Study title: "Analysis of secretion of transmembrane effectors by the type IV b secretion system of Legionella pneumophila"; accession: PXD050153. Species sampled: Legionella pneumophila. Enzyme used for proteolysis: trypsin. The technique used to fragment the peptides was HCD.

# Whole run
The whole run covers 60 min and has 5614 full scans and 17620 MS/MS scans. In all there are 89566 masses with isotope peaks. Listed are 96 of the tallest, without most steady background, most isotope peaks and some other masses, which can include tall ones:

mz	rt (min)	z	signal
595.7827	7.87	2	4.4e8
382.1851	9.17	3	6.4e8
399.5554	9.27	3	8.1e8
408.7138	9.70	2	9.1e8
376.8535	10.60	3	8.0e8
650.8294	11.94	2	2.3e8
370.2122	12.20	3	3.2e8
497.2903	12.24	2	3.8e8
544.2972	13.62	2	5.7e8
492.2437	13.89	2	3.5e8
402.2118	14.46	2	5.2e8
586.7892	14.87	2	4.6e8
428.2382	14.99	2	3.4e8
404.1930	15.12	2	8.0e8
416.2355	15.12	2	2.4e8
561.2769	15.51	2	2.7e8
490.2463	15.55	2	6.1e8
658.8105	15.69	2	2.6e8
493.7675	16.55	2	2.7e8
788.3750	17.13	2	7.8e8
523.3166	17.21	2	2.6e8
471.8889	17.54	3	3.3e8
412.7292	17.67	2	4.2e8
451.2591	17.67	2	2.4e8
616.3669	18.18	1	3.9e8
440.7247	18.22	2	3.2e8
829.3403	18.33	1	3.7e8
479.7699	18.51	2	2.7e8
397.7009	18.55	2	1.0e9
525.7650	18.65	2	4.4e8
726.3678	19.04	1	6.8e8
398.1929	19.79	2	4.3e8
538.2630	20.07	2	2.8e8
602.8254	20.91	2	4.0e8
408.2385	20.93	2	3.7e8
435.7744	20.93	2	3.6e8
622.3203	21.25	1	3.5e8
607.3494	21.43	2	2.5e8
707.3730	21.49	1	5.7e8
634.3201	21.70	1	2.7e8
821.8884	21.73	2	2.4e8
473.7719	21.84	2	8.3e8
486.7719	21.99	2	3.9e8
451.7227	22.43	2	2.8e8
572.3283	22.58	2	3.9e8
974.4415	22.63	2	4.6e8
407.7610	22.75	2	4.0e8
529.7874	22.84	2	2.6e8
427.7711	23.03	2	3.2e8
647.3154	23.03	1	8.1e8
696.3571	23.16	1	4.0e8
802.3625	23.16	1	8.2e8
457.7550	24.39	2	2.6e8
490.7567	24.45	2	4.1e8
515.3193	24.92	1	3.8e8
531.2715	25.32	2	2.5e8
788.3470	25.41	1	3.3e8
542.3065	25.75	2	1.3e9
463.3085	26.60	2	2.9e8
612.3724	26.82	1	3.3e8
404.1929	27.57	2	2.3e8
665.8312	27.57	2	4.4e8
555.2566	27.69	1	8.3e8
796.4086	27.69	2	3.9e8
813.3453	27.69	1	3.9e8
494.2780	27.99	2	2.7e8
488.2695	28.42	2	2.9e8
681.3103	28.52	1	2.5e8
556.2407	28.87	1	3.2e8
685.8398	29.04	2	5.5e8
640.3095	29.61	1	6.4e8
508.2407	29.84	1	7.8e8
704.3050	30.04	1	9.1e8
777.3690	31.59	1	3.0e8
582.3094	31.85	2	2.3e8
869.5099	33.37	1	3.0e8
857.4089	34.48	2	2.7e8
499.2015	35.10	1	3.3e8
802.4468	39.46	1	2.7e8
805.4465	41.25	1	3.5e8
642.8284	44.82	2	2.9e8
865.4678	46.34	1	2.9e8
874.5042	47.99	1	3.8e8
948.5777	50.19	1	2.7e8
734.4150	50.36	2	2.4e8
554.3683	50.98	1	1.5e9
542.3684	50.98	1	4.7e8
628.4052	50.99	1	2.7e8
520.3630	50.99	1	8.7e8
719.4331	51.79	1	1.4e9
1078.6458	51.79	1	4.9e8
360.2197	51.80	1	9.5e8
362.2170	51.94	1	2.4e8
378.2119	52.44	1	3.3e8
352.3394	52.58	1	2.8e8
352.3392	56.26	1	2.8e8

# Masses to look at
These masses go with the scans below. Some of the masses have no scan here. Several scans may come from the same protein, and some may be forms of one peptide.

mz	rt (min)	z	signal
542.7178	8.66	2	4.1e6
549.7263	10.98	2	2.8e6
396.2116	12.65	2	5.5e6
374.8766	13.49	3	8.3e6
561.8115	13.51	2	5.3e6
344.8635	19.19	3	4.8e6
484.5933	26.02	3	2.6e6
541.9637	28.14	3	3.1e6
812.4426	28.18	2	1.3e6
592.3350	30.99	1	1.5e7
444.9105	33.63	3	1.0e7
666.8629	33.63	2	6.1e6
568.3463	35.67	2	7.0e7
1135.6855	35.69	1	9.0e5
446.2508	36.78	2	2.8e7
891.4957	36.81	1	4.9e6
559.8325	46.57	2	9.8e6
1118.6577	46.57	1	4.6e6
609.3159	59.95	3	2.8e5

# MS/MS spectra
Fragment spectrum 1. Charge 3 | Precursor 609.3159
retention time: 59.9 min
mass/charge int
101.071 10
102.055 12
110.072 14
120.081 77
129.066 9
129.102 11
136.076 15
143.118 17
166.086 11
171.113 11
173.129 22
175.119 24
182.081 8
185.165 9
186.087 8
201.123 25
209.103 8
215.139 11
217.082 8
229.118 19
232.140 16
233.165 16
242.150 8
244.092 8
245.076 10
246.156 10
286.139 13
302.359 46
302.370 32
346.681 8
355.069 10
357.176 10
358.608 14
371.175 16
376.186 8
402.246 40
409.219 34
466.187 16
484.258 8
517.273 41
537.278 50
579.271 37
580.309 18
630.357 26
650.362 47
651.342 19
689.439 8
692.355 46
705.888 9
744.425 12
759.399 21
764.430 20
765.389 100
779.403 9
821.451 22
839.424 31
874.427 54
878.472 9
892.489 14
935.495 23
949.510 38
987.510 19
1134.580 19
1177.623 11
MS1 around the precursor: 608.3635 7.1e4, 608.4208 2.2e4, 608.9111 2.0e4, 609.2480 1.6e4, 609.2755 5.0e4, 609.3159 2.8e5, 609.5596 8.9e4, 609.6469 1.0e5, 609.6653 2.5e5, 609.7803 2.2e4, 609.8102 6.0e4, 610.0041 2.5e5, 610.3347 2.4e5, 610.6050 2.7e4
Ion assignments:
| m/z | ion |
|---|---|
| 175.119 | y1 |
| 232.140 | y2 |
| 402.246 | y4 |
| 517.273 | y5 |
| 630.357 | y6 |
| 759.399 | y7 |
| 874.427 | y8 |
| 987.510 | y9 |
| 1134.580 | y10 |
| 209.103 | b2 |
| 466.187 | b4 |
| 579.271 | b5 |
| 692.355 | b6 |
| 346.681 | b6++ |
| 839.424 | b7 |
| 286.139 | int(DAV) |
| 371.175 | int(PC[Carbamidomethyl]I) |
| 376.186 | int(FID) |
| 484.258 | int(PC[Carbamidomethyl]II) |
| 102.055 | imm(E) |
| 110.072 | imm(H) |
| 120.081 | imm(F) |
Candidate: HAPC[Carbamidomethyl]IIFIDEIDAVGR, near certain, 99%

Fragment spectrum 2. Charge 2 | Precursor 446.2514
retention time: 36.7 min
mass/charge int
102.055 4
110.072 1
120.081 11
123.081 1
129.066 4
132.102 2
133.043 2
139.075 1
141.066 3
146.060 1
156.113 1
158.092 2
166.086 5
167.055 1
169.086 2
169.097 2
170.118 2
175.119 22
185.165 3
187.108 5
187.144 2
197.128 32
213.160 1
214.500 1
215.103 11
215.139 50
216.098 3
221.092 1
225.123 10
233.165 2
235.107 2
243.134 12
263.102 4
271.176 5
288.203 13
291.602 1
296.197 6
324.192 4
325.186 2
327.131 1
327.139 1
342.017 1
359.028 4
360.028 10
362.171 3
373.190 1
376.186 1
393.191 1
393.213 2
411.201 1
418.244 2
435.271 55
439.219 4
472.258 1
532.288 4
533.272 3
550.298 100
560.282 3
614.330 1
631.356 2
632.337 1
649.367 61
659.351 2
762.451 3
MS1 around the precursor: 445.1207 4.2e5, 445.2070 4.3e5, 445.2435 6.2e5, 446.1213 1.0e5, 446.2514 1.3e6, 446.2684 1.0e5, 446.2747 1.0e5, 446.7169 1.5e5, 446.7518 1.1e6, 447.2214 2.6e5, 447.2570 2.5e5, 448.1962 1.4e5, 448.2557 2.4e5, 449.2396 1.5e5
Ion assignments:
| m/z | ion |
|---|---|
| 175.119 | y1 |
| 288.203 | y2 |
| 435.271 | y3 |
| 550.298 | y4 |
| 649.367 | y5 |
| 325.186 | y5++ |
| 762.451 | y6 |
| 243.134 | b2 |
| 158.092 | y1-NH3 |
| 271.176 | y2-NH3 |
| 418.244 | y3-NH3 |
| 532.288 | y4-H2O |
| 533.272 | y4-NH3 |
| 631.356 | y5-H2O |
| 632.337 | y5-NH3 |
| 225.123 | b2-H2O |
| 324.192 | b3-H2O |
| 439.219 | b4-H2O |
| 102.055 | a1 |
| 215.139 | a2 |
| 185.165 | int(LV-CO) |
| 187.108 | int(VD-CO) |
| 213.160 | int(LV) |
| 215.103 | int(VD) |
| 235.107 | int(DF-CO) |
| 263.102 | int(DF) |
| 362.171 | int(VDF) |
| 376.186 | int(DFL) |
| 120.081 | imm(F) |
Candidate: ELVDFLR, near certain, 99%

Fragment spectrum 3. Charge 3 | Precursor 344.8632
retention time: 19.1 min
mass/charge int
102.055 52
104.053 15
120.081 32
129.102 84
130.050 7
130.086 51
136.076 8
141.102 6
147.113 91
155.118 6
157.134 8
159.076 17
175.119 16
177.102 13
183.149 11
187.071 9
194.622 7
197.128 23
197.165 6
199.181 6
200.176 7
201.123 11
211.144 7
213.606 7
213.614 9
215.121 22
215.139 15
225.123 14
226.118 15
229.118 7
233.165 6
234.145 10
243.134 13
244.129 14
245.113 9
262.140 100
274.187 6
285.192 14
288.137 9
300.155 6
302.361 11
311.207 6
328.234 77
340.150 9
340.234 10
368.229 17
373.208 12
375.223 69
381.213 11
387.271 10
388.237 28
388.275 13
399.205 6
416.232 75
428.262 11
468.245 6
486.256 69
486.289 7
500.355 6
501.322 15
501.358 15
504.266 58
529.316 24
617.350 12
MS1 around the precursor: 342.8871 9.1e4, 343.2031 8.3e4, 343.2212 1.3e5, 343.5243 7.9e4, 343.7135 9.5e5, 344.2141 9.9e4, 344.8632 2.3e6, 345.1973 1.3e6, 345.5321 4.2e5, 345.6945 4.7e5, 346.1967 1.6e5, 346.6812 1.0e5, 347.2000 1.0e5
Ion assignments:
| m/z | ion |
|---|---|
| 147.113 | y1 |
| 262.140 | y2 |
| 375.223 | y3 |
| 504.266 | y4 |
| 617.350 | y5 |
| 285.192 | b3 |
| 416.232 | b4 |
| 529.316 | b5 |
| 129.102 | y1-H2O |
| 130.086 | y1-NH3 |
| 244.129 | y2-H2O |
| 245.113 | y2-NH3 |
| 486.256 | y4-H2O |
| 211.144 | b2-NH3 |
| 399.205 | b4-NH3 |
| 200.176 | a2 |
| 388.237 | a4 |
| 501.322 | a5 |
| 201.123 | int(LD-CO) |
| 215.139 | int(IE-CO) |
| 225.123 | int(IE-H2O) |
| 229.118 | int(LD) |
| 243.134 | int(IE) |
| 288.137 | int(VGM) |
| 102.055 | imm(E) |
| 104.053 | imm(M) |
Candidate: KVGMIELDK, near certain, 99%

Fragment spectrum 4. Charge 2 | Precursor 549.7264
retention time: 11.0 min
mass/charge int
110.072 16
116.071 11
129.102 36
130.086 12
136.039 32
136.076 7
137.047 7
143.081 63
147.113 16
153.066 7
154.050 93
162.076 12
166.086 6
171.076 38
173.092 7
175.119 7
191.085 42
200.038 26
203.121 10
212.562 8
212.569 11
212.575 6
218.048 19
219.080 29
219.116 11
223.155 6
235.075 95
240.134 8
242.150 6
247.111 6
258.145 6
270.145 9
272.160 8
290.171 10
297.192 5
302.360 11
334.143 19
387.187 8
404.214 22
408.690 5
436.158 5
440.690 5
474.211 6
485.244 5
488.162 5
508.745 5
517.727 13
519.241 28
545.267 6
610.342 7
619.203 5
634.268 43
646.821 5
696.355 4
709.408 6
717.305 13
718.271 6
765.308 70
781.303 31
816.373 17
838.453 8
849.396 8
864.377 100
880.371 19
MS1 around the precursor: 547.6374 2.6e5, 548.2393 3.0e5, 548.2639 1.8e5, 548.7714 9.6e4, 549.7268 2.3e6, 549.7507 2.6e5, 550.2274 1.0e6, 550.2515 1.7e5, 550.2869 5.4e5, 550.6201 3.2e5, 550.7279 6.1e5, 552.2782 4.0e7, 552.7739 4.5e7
Ion assignments:
| m/z | ion |
|---|---|
| 147.113 | y1 |
| 290.171 | y2 |
| 404.214 | y3 |
| 519.241 | y4 |
| 634.268 | y5 |
| 765.308 | y6 |
| 864.377 | y7 |
| 235.075 | b2 |
| 334.143 | b3 |
| 129.102 | y1-H2O |
| 130.086 | y1-NH3 |
| 272.160 | y2-H2O |
| 387.187 | y3-NH3 |
| 171.076 | b2-CH4SO |
| 270.145 | b3-CH4SO |
| 517.727 | prec-CH4SO++ |
| 488.162 | int(DDNE[Methyl]) |
Candidate: SM[Oxidation]VMDDNE[Methyl]K, very likely, 90%

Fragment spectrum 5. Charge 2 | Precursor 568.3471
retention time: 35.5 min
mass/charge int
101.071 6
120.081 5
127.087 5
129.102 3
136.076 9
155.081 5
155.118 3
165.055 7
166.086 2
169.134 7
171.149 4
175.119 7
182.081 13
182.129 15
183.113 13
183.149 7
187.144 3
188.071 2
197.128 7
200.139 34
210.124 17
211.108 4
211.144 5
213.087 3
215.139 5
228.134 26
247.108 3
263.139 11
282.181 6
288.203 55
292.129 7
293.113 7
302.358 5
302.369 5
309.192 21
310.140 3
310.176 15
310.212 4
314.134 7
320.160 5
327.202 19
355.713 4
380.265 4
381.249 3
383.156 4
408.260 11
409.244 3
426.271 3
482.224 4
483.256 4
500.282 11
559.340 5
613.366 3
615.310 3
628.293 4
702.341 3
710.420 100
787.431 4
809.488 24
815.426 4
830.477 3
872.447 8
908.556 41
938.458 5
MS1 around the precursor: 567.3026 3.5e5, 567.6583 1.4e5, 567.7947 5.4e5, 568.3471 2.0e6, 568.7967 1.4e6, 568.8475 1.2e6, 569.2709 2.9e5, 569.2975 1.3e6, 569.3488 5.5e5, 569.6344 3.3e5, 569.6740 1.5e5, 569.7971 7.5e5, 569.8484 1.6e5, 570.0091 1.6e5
Ion assignments:
| m/z | ion |
|---|---|
| 175.119 | y1 |
| 288.203 | y2 |
| 500.282 | y4 |
| 613.366 | y5 |
| 710.420 | y6 |
| 355.713 | y6++ |
| 809.488 | y7 |
| 908.556 | y8 |
| 228.134 | b2 |
| 327.202 | b3 |
| 426.271 | b4 |
| 483.256 | y4-NH3 |
| 210.124 | b2-H2O |
| 211.108 | b2-NH3 |
| 309.192 | b3-H2O |
| 310.176 | b3-NH3 |
| 408.260 | b4-H2O |
| 409.244 | b4-NH3 |
| 830.477 | b8-H2O |
| 101.071 | a1 |
| 200.139 | a2 |
| 559.340 | prec-H2O++ |
| 169.134 | int(VP-CO) |
| 183.149 | int(PL-CO) |
| 197.128 | int(VP) |
| 211.144 | int(PL) |
| 213.087 | int(PD) |
| 310.212 | int(VPL) |
Candidate: QVVVPLPDIR, near certain, 99%

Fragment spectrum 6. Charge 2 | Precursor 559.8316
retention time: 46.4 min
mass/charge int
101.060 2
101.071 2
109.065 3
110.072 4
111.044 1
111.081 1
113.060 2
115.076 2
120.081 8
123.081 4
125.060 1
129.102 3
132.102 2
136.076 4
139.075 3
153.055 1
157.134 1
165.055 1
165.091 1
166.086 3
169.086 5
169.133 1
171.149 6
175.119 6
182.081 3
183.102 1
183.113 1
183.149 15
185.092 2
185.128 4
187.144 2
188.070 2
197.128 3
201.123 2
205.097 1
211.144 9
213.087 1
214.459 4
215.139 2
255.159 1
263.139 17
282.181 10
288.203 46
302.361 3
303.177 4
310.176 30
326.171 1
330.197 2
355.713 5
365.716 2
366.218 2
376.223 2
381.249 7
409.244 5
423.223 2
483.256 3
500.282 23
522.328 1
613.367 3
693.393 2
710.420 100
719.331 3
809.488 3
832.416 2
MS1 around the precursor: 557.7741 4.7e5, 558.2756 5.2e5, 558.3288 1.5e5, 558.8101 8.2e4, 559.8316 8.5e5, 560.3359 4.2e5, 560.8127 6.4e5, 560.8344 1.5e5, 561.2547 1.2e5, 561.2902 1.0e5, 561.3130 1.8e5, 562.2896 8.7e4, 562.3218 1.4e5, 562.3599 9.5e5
Relative to scan 5, the neutral mass is about 17.03 Da lighter. Shared peaks include that scan's y1, y2, y4, y5, y6, y6++ and y7. Shifted by that mass: that scan's b3 to 310.176, b4 to 409.244.
Ion assignments:
| m/z | ion |
|---|---|
| 175.119 | y1 |
| 288.203 | y2 |
| 500.282 | y4 |
| 613.367 | y5 |
| 710.420 | y6 |
| 355.713 | y6++ |
| 809.488 | y7 |
| 310.176 | b3 |
| 409.244 | b4 |
| 483.256 | y4-NH3 |
| 693.393 | y6-NH3 |
| 183.113 | a2 |
| 282.181 | a3 |
| 381.249 | a4 |
| 169.133 | int(VP-CO) |
| 183.149 | int(PL-CO) |
| 185.092 | int(PD-CO) |
| 197.128 | int(VP) |
| 211.144 | int(PL) |
| 213.087 | int(PD) |
| 326.171 | int(LPD) |
| 423.223 | int(PLPD) |
| 101.071 | imm(Q) |
Candidate: [Gln->pyro-Glu]-QVVVPLPDIR, near certain, 99%

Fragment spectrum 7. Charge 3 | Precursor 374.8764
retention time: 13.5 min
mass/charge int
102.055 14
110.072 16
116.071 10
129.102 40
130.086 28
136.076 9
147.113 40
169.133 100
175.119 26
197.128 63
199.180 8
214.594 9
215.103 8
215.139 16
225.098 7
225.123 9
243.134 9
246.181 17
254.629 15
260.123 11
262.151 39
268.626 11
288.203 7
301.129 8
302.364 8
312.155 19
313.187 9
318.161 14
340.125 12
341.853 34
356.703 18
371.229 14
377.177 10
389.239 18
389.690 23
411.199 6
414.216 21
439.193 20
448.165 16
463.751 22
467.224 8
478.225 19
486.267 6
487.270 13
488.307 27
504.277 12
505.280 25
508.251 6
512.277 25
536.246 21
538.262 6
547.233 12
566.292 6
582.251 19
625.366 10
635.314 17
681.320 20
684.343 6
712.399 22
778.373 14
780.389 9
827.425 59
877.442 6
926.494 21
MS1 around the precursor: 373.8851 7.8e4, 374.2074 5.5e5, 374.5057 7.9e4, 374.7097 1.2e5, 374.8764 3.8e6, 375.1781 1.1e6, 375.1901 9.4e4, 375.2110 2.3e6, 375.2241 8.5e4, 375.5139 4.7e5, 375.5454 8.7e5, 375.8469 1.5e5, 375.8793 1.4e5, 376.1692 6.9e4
Ion assignments:
| m/z | ion |
|---|---|
| 147.113 | y1 |
| 246.181 | y2 |
| 389.239 | y3 |
| 488.307 | y4 |
| 625.366 | y5 |
| 313.187 | y5++ |
| 712.399 | y6 |
| 356.703 | y6++ |
| 827.425 | y7 |
| 414.216 | y7++ |
| 926.494 | y8 |
| 463.751 | y8++ |
| 512.277 | y9++ |
| 341.853 | y9+++ |
| 197.128 | b2 |
| 635.314 | b6 |
| 318.161 | b6++ |
| 877.442 | b8 |
| 129.102 | y1-H2O |
| 130.086 | y1-NH3 |
| 371.229 | y3-H2O |
| 169.133 | a2 |
| 215.103 | int(VD) |
| 215.139 | int(VE[Methyl]-CO) |
| 225.098 | int(SH) |
| 225.123 | int(VE[Methyl]-H2O) |
| 243.134 | int(VE[Methyl]) |
| 312.155 | int(PVD) |
| 340.125 | int(DSH) |
| 439.193 | int(VDSH) |
| 467.224 | int(SHVE[Methyl]) |
| 536.246 | int(PVDSH) |
| 110.072 | imm(H) |
Candidate: VPVDSHVE[Methyl]VK, very likely, 90%

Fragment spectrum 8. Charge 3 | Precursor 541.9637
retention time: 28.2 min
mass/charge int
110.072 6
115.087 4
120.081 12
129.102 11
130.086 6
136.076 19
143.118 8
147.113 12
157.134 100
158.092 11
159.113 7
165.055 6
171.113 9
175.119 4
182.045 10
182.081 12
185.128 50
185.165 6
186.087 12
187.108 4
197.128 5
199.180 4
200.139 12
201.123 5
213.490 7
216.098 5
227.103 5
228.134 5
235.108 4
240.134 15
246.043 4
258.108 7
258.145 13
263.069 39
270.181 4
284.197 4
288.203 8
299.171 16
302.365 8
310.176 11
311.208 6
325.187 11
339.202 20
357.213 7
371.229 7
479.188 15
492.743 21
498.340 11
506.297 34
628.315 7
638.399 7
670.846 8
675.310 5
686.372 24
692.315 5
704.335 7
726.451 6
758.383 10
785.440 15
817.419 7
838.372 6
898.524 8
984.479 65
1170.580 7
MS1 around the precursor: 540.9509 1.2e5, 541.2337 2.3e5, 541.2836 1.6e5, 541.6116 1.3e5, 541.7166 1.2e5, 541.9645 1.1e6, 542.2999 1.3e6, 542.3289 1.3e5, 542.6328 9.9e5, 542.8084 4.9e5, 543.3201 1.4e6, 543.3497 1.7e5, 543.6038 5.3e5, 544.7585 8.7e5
Ion assignments:
| m/z | ion |
|---|---|
| 147.113 | y1 |
| 310.176 | y2 |
| 506.297 | y4 |
| 758.383 | y6 |
| 984.479 | y8 |
| 492.743 | y8++ |
| 1170.580 | y10 |
| 670.846 | y12++ |
| 185.128 | b2 |
| 284.197 | b3 |
| 129.102 | y1-H2O |
| 130.086 | y1-NH3 |
| 157.134 | a2 |
| 143.118 | int(GL-CO) |
| 159.113 | int(SV-CO) |
| 171.113 | int(GL) |
| 187.108 | int(SV) |
| 197.128 | int(VP) |
| 201.123 | int(LS) |
| 227.103 | int(PE) |
| 240.134 | int(GLS-H2O) |
| 258.145 | int(GLS) |
| 270.181 | int(IVG) |
| 357.213 | int(VGLS) |
| 479.188 | int(PEHD) |
| 675.310 | int(PEHDPV) |
| 110.072 | imm(H) |
| 136.076 | imm(Y) |
Candidate: AIVGLSVPEHDPVYK, near certain, 99%

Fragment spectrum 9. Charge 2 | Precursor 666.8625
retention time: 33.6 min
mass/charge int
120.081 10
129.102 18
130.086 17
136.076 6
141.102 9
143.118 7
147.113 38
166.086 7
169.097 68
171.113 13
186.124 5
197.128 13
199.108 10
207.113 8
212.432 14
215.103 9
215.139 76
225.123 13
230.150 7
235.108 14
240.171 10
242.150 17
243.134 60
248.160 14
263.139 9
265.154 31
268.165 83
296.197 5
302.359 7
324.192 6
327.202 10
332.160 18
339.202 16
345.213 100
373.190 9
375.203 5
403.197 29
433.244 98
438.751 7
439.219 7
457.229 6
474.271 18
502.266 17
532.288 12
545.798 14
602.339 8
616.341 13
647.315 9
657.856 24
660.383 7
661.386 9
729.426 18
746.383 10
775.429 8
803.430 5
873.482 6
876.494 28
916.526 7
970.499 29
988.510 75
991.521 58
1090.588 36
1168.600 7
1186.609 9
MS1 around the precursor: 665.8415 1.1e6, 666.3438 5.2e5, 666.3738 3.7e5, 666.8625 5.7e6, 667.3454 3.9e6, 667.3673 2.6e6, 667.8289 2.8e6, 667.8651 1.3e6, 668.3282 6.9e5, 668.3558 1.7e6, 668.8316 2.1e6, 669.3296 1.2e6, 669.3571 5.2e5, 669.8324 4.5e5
Compared with scan 2, this peptide measures about 441.22 Da heavier. Recurring here: scan 2's b2. Shifted by that mass: that scan's y1 to 616.341 (y5 here), y2 to 729.426 (y6 here), y3 to 876.494 (y7 here), y4 to 991.521 (y8 here), y5 to 1090.588 (y9 here).
Ion assignments:
| m/z | ion |
|---|---|
| 147.113 | y1 |
| 248.160 | y2 |
| 345.213 | y3 |
| 616.341 | y5 |
| 729.426 | y6 |
| 876.494 | y7 |
| 438.751 | y7++ |
| 991.521 | y8 |
| 1090.588 | y9 |
| 545.798 | y9++ |
| 602.339 | y10++ |
| 243.134 | b2 |
| 457.229 | b4 |
| 873.482 | b7 |
| 988.510 | b8 |
| 1186.609 | b10 |
| 129.102 | y1-H2O |
| 130.086 | y1-NH3 |
| 230.150 | y2-H2O |
| 327.202 | y3-H2O |
| 225.123 | b2-H2O |
| 324.192 | b3-H2O |
| 439.219 | b4-H2O |
| 970.499 | b8-H2O |
| 1168.600 | b10-H2O |
| 215.139 | a2 |
| 657.856 | prec-H2O++ |
| 171.113 | int(PT-CO) |
| 199.108 | int(PT) |
| 215.103 | int(VD) |
| 532.288 | int(DFLR) |
| 120.081 | imm(F) |
Candidate: ELVDFLRDPTK, near certain, 99%

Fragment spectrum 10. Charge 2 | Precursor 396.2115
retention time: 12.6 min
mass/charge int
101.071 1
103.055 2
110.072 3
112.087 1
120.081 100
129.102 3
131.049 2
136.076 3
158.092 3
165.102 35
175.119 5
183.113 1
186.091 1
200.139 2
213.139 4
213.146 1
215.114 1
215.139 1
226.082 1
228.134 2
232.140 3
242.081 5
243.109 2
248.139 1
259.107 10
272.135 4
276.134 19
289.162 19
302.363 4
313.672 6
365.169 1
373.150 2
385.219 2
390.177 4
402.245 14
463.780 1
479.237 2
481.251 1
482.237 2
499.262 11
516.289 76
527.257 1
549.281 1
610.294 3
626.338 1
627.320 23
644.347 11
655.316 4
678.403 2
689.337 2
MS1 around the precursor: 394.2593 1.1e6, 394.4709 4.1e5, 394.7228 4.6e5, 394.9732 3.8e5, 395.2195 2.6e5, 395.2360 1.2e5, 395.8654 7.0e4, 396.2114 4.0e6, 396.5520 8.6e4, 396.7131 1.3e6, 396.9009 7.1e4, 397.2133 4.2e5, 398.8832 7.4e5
Ion assignments:
| m/z | ion |
|---|---|
| 175.119 | y1 |
| 232.140 | y2 |
| 289.162 | y3 |
| 402.245 | y4 |
| 516.289 | y5 |
| 644.347 | y6 |
| 276.134 | b2 |
| 390.177 | b3 |
| 158.092 | y1-NH3 |
| 215.114 | y2-NH3 |
| 272.135 | y3-NH3 |
| 385.219 | y4-NH3 |
| 499.262 | y5-NH3 |
| 627.320 | y6-NH3 |
| 259.107 | b2-NH3 |
| 373.150 | b3-NH3 |
| 248.139 | a2 |
| 200.139 | int(NL-CO) |
| 228.134 | int(NL) |
| 243.109 | int(QN) |
| 101.071 | imm(Q) |
| 112.087 | imm(R-NH3) |
| 120.081 | imm(F) |
Candidate: FQNLGGR, near certain, 99%

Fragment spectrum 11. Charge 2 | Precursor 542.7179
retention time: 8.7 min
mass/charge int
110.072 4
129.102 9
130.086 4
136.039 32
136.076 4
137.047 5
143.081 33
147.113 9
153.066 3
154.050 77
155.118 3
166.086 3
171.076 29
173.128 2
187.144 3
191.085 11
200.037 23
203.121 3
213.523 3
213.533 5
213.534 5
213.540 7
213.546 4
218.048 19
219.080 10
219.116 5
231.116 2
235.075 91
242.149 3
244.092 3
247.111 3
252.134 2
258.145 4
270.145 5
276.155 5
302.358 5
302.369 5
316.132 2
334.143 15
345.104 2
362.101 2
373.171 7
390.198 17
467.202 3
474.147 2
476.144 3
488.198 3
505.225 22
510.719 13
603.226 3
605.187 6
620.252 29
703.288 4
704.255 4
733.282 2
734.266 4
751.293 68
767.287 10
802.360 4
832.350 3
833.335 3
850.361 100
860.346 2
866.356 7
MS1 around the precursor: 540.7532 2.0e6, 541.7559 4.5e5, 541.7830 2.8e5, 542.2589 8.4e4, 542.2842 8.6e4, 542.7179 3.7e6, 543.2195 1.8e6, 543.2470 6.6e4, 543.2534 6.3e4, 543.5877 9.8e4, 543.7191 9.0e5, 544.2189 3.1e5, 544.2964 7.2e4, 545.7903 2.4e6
Compared with scan 4, this peptide measures about 14.02 Da lighter. Shared peaks include that scan's b2, b3 and y1. Moved by the same mass: scan 4's y2 to 276.155, y3 to 390.198, y4 to 505.225, y5 to 620.252, y6 to 751.293.
Ion assignments:
| m/z | ion |
|---|---|
| 147.113 | y1 |
| 276.155 | y2 |
| 390.198 | y3 |
| 505.225 | y4 |
| 620.252 | y5 |
| 751.293 | y6 |
| 850.361 | y7 |
| 235.075 | b2 |
| 334.143 | b3 |
| 129.102 | y1-H2O |
| 130.086 | y1-NH3 |
| 258.145 | y2-H2O |
| 373.171 | y3-NH3 |
| 488.198 | y4-NH3 |
| 603.226 | y5-NH3 |
| 733.282 | y6-H2O |
| 734.266 | y6-NH3 |
| 832.350 | y7-H2O |
| 833.335 | y7-NH3 |
| 171.076 | b2-CH4SO |
| 270.145 | b3-CH4SO |
| 316.132 | b3-H2O |
| 510.719 | prec-CH4SO++ |
| 203.121 | int(VM-CO) |
| 219.116 | int(M[Oxidation]V-CO) |
| 231.116 | int(VM) |
| 244.092 | int(NE) |
| 247.111 | int(M[Oxidation]V) |
| 345.104 | int(DDN) |
| 362.101 | int(MDD) |
| 474.147 | int(DDNE) |
| 476.144 | int(MDDN) |
Candidate: SM[Oxidation]VMDDNEK, near certain, 99%

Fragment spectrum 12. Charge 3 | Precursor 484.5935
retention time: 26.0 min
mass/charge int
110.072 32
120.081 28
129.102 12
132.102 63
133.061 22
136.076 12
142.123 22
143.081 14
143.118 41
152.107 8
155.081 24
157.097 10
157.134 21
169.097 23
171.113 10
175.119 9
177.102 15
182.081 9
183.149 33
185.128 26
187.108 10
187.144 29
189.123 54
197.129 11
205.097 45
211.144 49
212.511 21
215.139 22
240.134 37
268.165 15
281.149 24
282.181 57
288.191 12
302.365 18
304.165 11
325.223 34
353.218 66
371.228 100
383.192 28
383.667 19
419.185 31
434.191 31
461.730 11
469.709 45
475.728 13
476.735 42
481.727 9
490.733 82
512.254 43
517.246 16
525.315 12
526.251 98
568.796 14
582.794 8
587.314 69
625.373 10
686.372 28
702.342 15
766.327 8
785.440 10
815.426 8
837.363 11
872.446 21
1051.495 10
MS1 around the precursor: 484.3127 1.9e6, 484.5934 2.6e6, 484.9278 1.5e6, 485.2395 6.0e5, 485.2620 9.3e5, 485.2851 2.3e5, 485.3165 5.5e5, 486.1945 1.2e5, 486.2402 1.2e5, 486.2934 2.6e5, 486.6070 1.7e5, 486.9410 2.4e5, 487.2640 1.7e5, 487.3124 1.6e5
Ion assignments:
| m/z | ion |
|---|---|
| 132.102 | y1 |
| 189.123 | y2 |
| 288.191 | y3 |
| 215.139 | b2 |
| 490.733 | b9++ |
| 1051.495 | b10 |
| 526.251 | b10++ |
| 582.794 | b11++ |
| 171.113 | y2-H2O |
| 197.129 | b2-H2O |
| 268.165 | b3-H2O |
| 481.727 | b9-H2O++ |
| 517.246 | b10-H2O++ |
| 187.144 | a2 |
| 110.072 | imm(H) |
| 136.076 | imm(Y) |
Candidate: LTAYHEAGHAIVGL, very likely, 90%

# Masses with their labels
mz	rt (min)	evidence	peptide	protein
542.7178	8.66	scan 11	SM[Oxidation]VMDDNEK	ftsH
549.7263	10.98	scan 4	SM[Oxidation]VMDDNE[Methyl]K	ftsH
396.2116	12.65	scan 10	FQNLGGR	ftsH
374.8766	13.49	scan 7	VPVDSHVE[Methyl]VK	ftsH
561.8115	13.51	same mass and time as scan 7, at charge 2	VPVDSHVE[Methyl]VK	ftsH
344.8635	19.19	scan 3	KVGMIELDK	ftsH
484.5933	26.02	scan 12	LTAYHEAGHAIVGL	ftsH
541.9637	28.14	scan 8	AIVGLSVPEHDPVYK	ftsH
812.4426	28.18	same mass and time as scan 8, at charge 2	AIVGLSVPEHDPVYK	ftsH
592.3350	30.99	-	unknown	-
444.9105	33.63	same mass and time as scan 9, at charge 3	ELVDFLRDPTK	ftsH
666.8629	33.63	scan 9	ELVDFLRDPTK	ftsH
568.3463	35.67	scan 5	QVVVPLPDIR	ftsH
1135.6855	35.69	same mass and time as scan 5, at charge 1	QVVVPLPDIR	ftsH
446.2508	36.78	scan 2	ELVDFLR	ftsH
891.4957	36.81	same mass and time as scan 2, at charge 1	ELVDFLR	ftsH
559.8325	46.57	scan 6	[Gln->pyro-Glu]-QVVVPLPDIR	ftsH
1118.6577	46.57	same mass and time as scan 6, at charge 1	[Gln->pyro-Glu]-QVVVPLPDIR	ftsH
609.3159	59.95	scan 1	HAPC[Carbamidomethyl]IIFIDEIDAVGR	ftsH

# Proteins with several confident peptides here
- Scans 1, 2, 3, 4, 5, 6, 7, 8, 9, 10, 11 and 12: 10 peptides of ATP-dependent zinc metalloprotease FtsH (ftsH, A0AAN5T7W4). These scans cover residues 170-187, 247-262, 320-329, 342-351, 383-391, 404-412 and 414-437 of its 639 residues.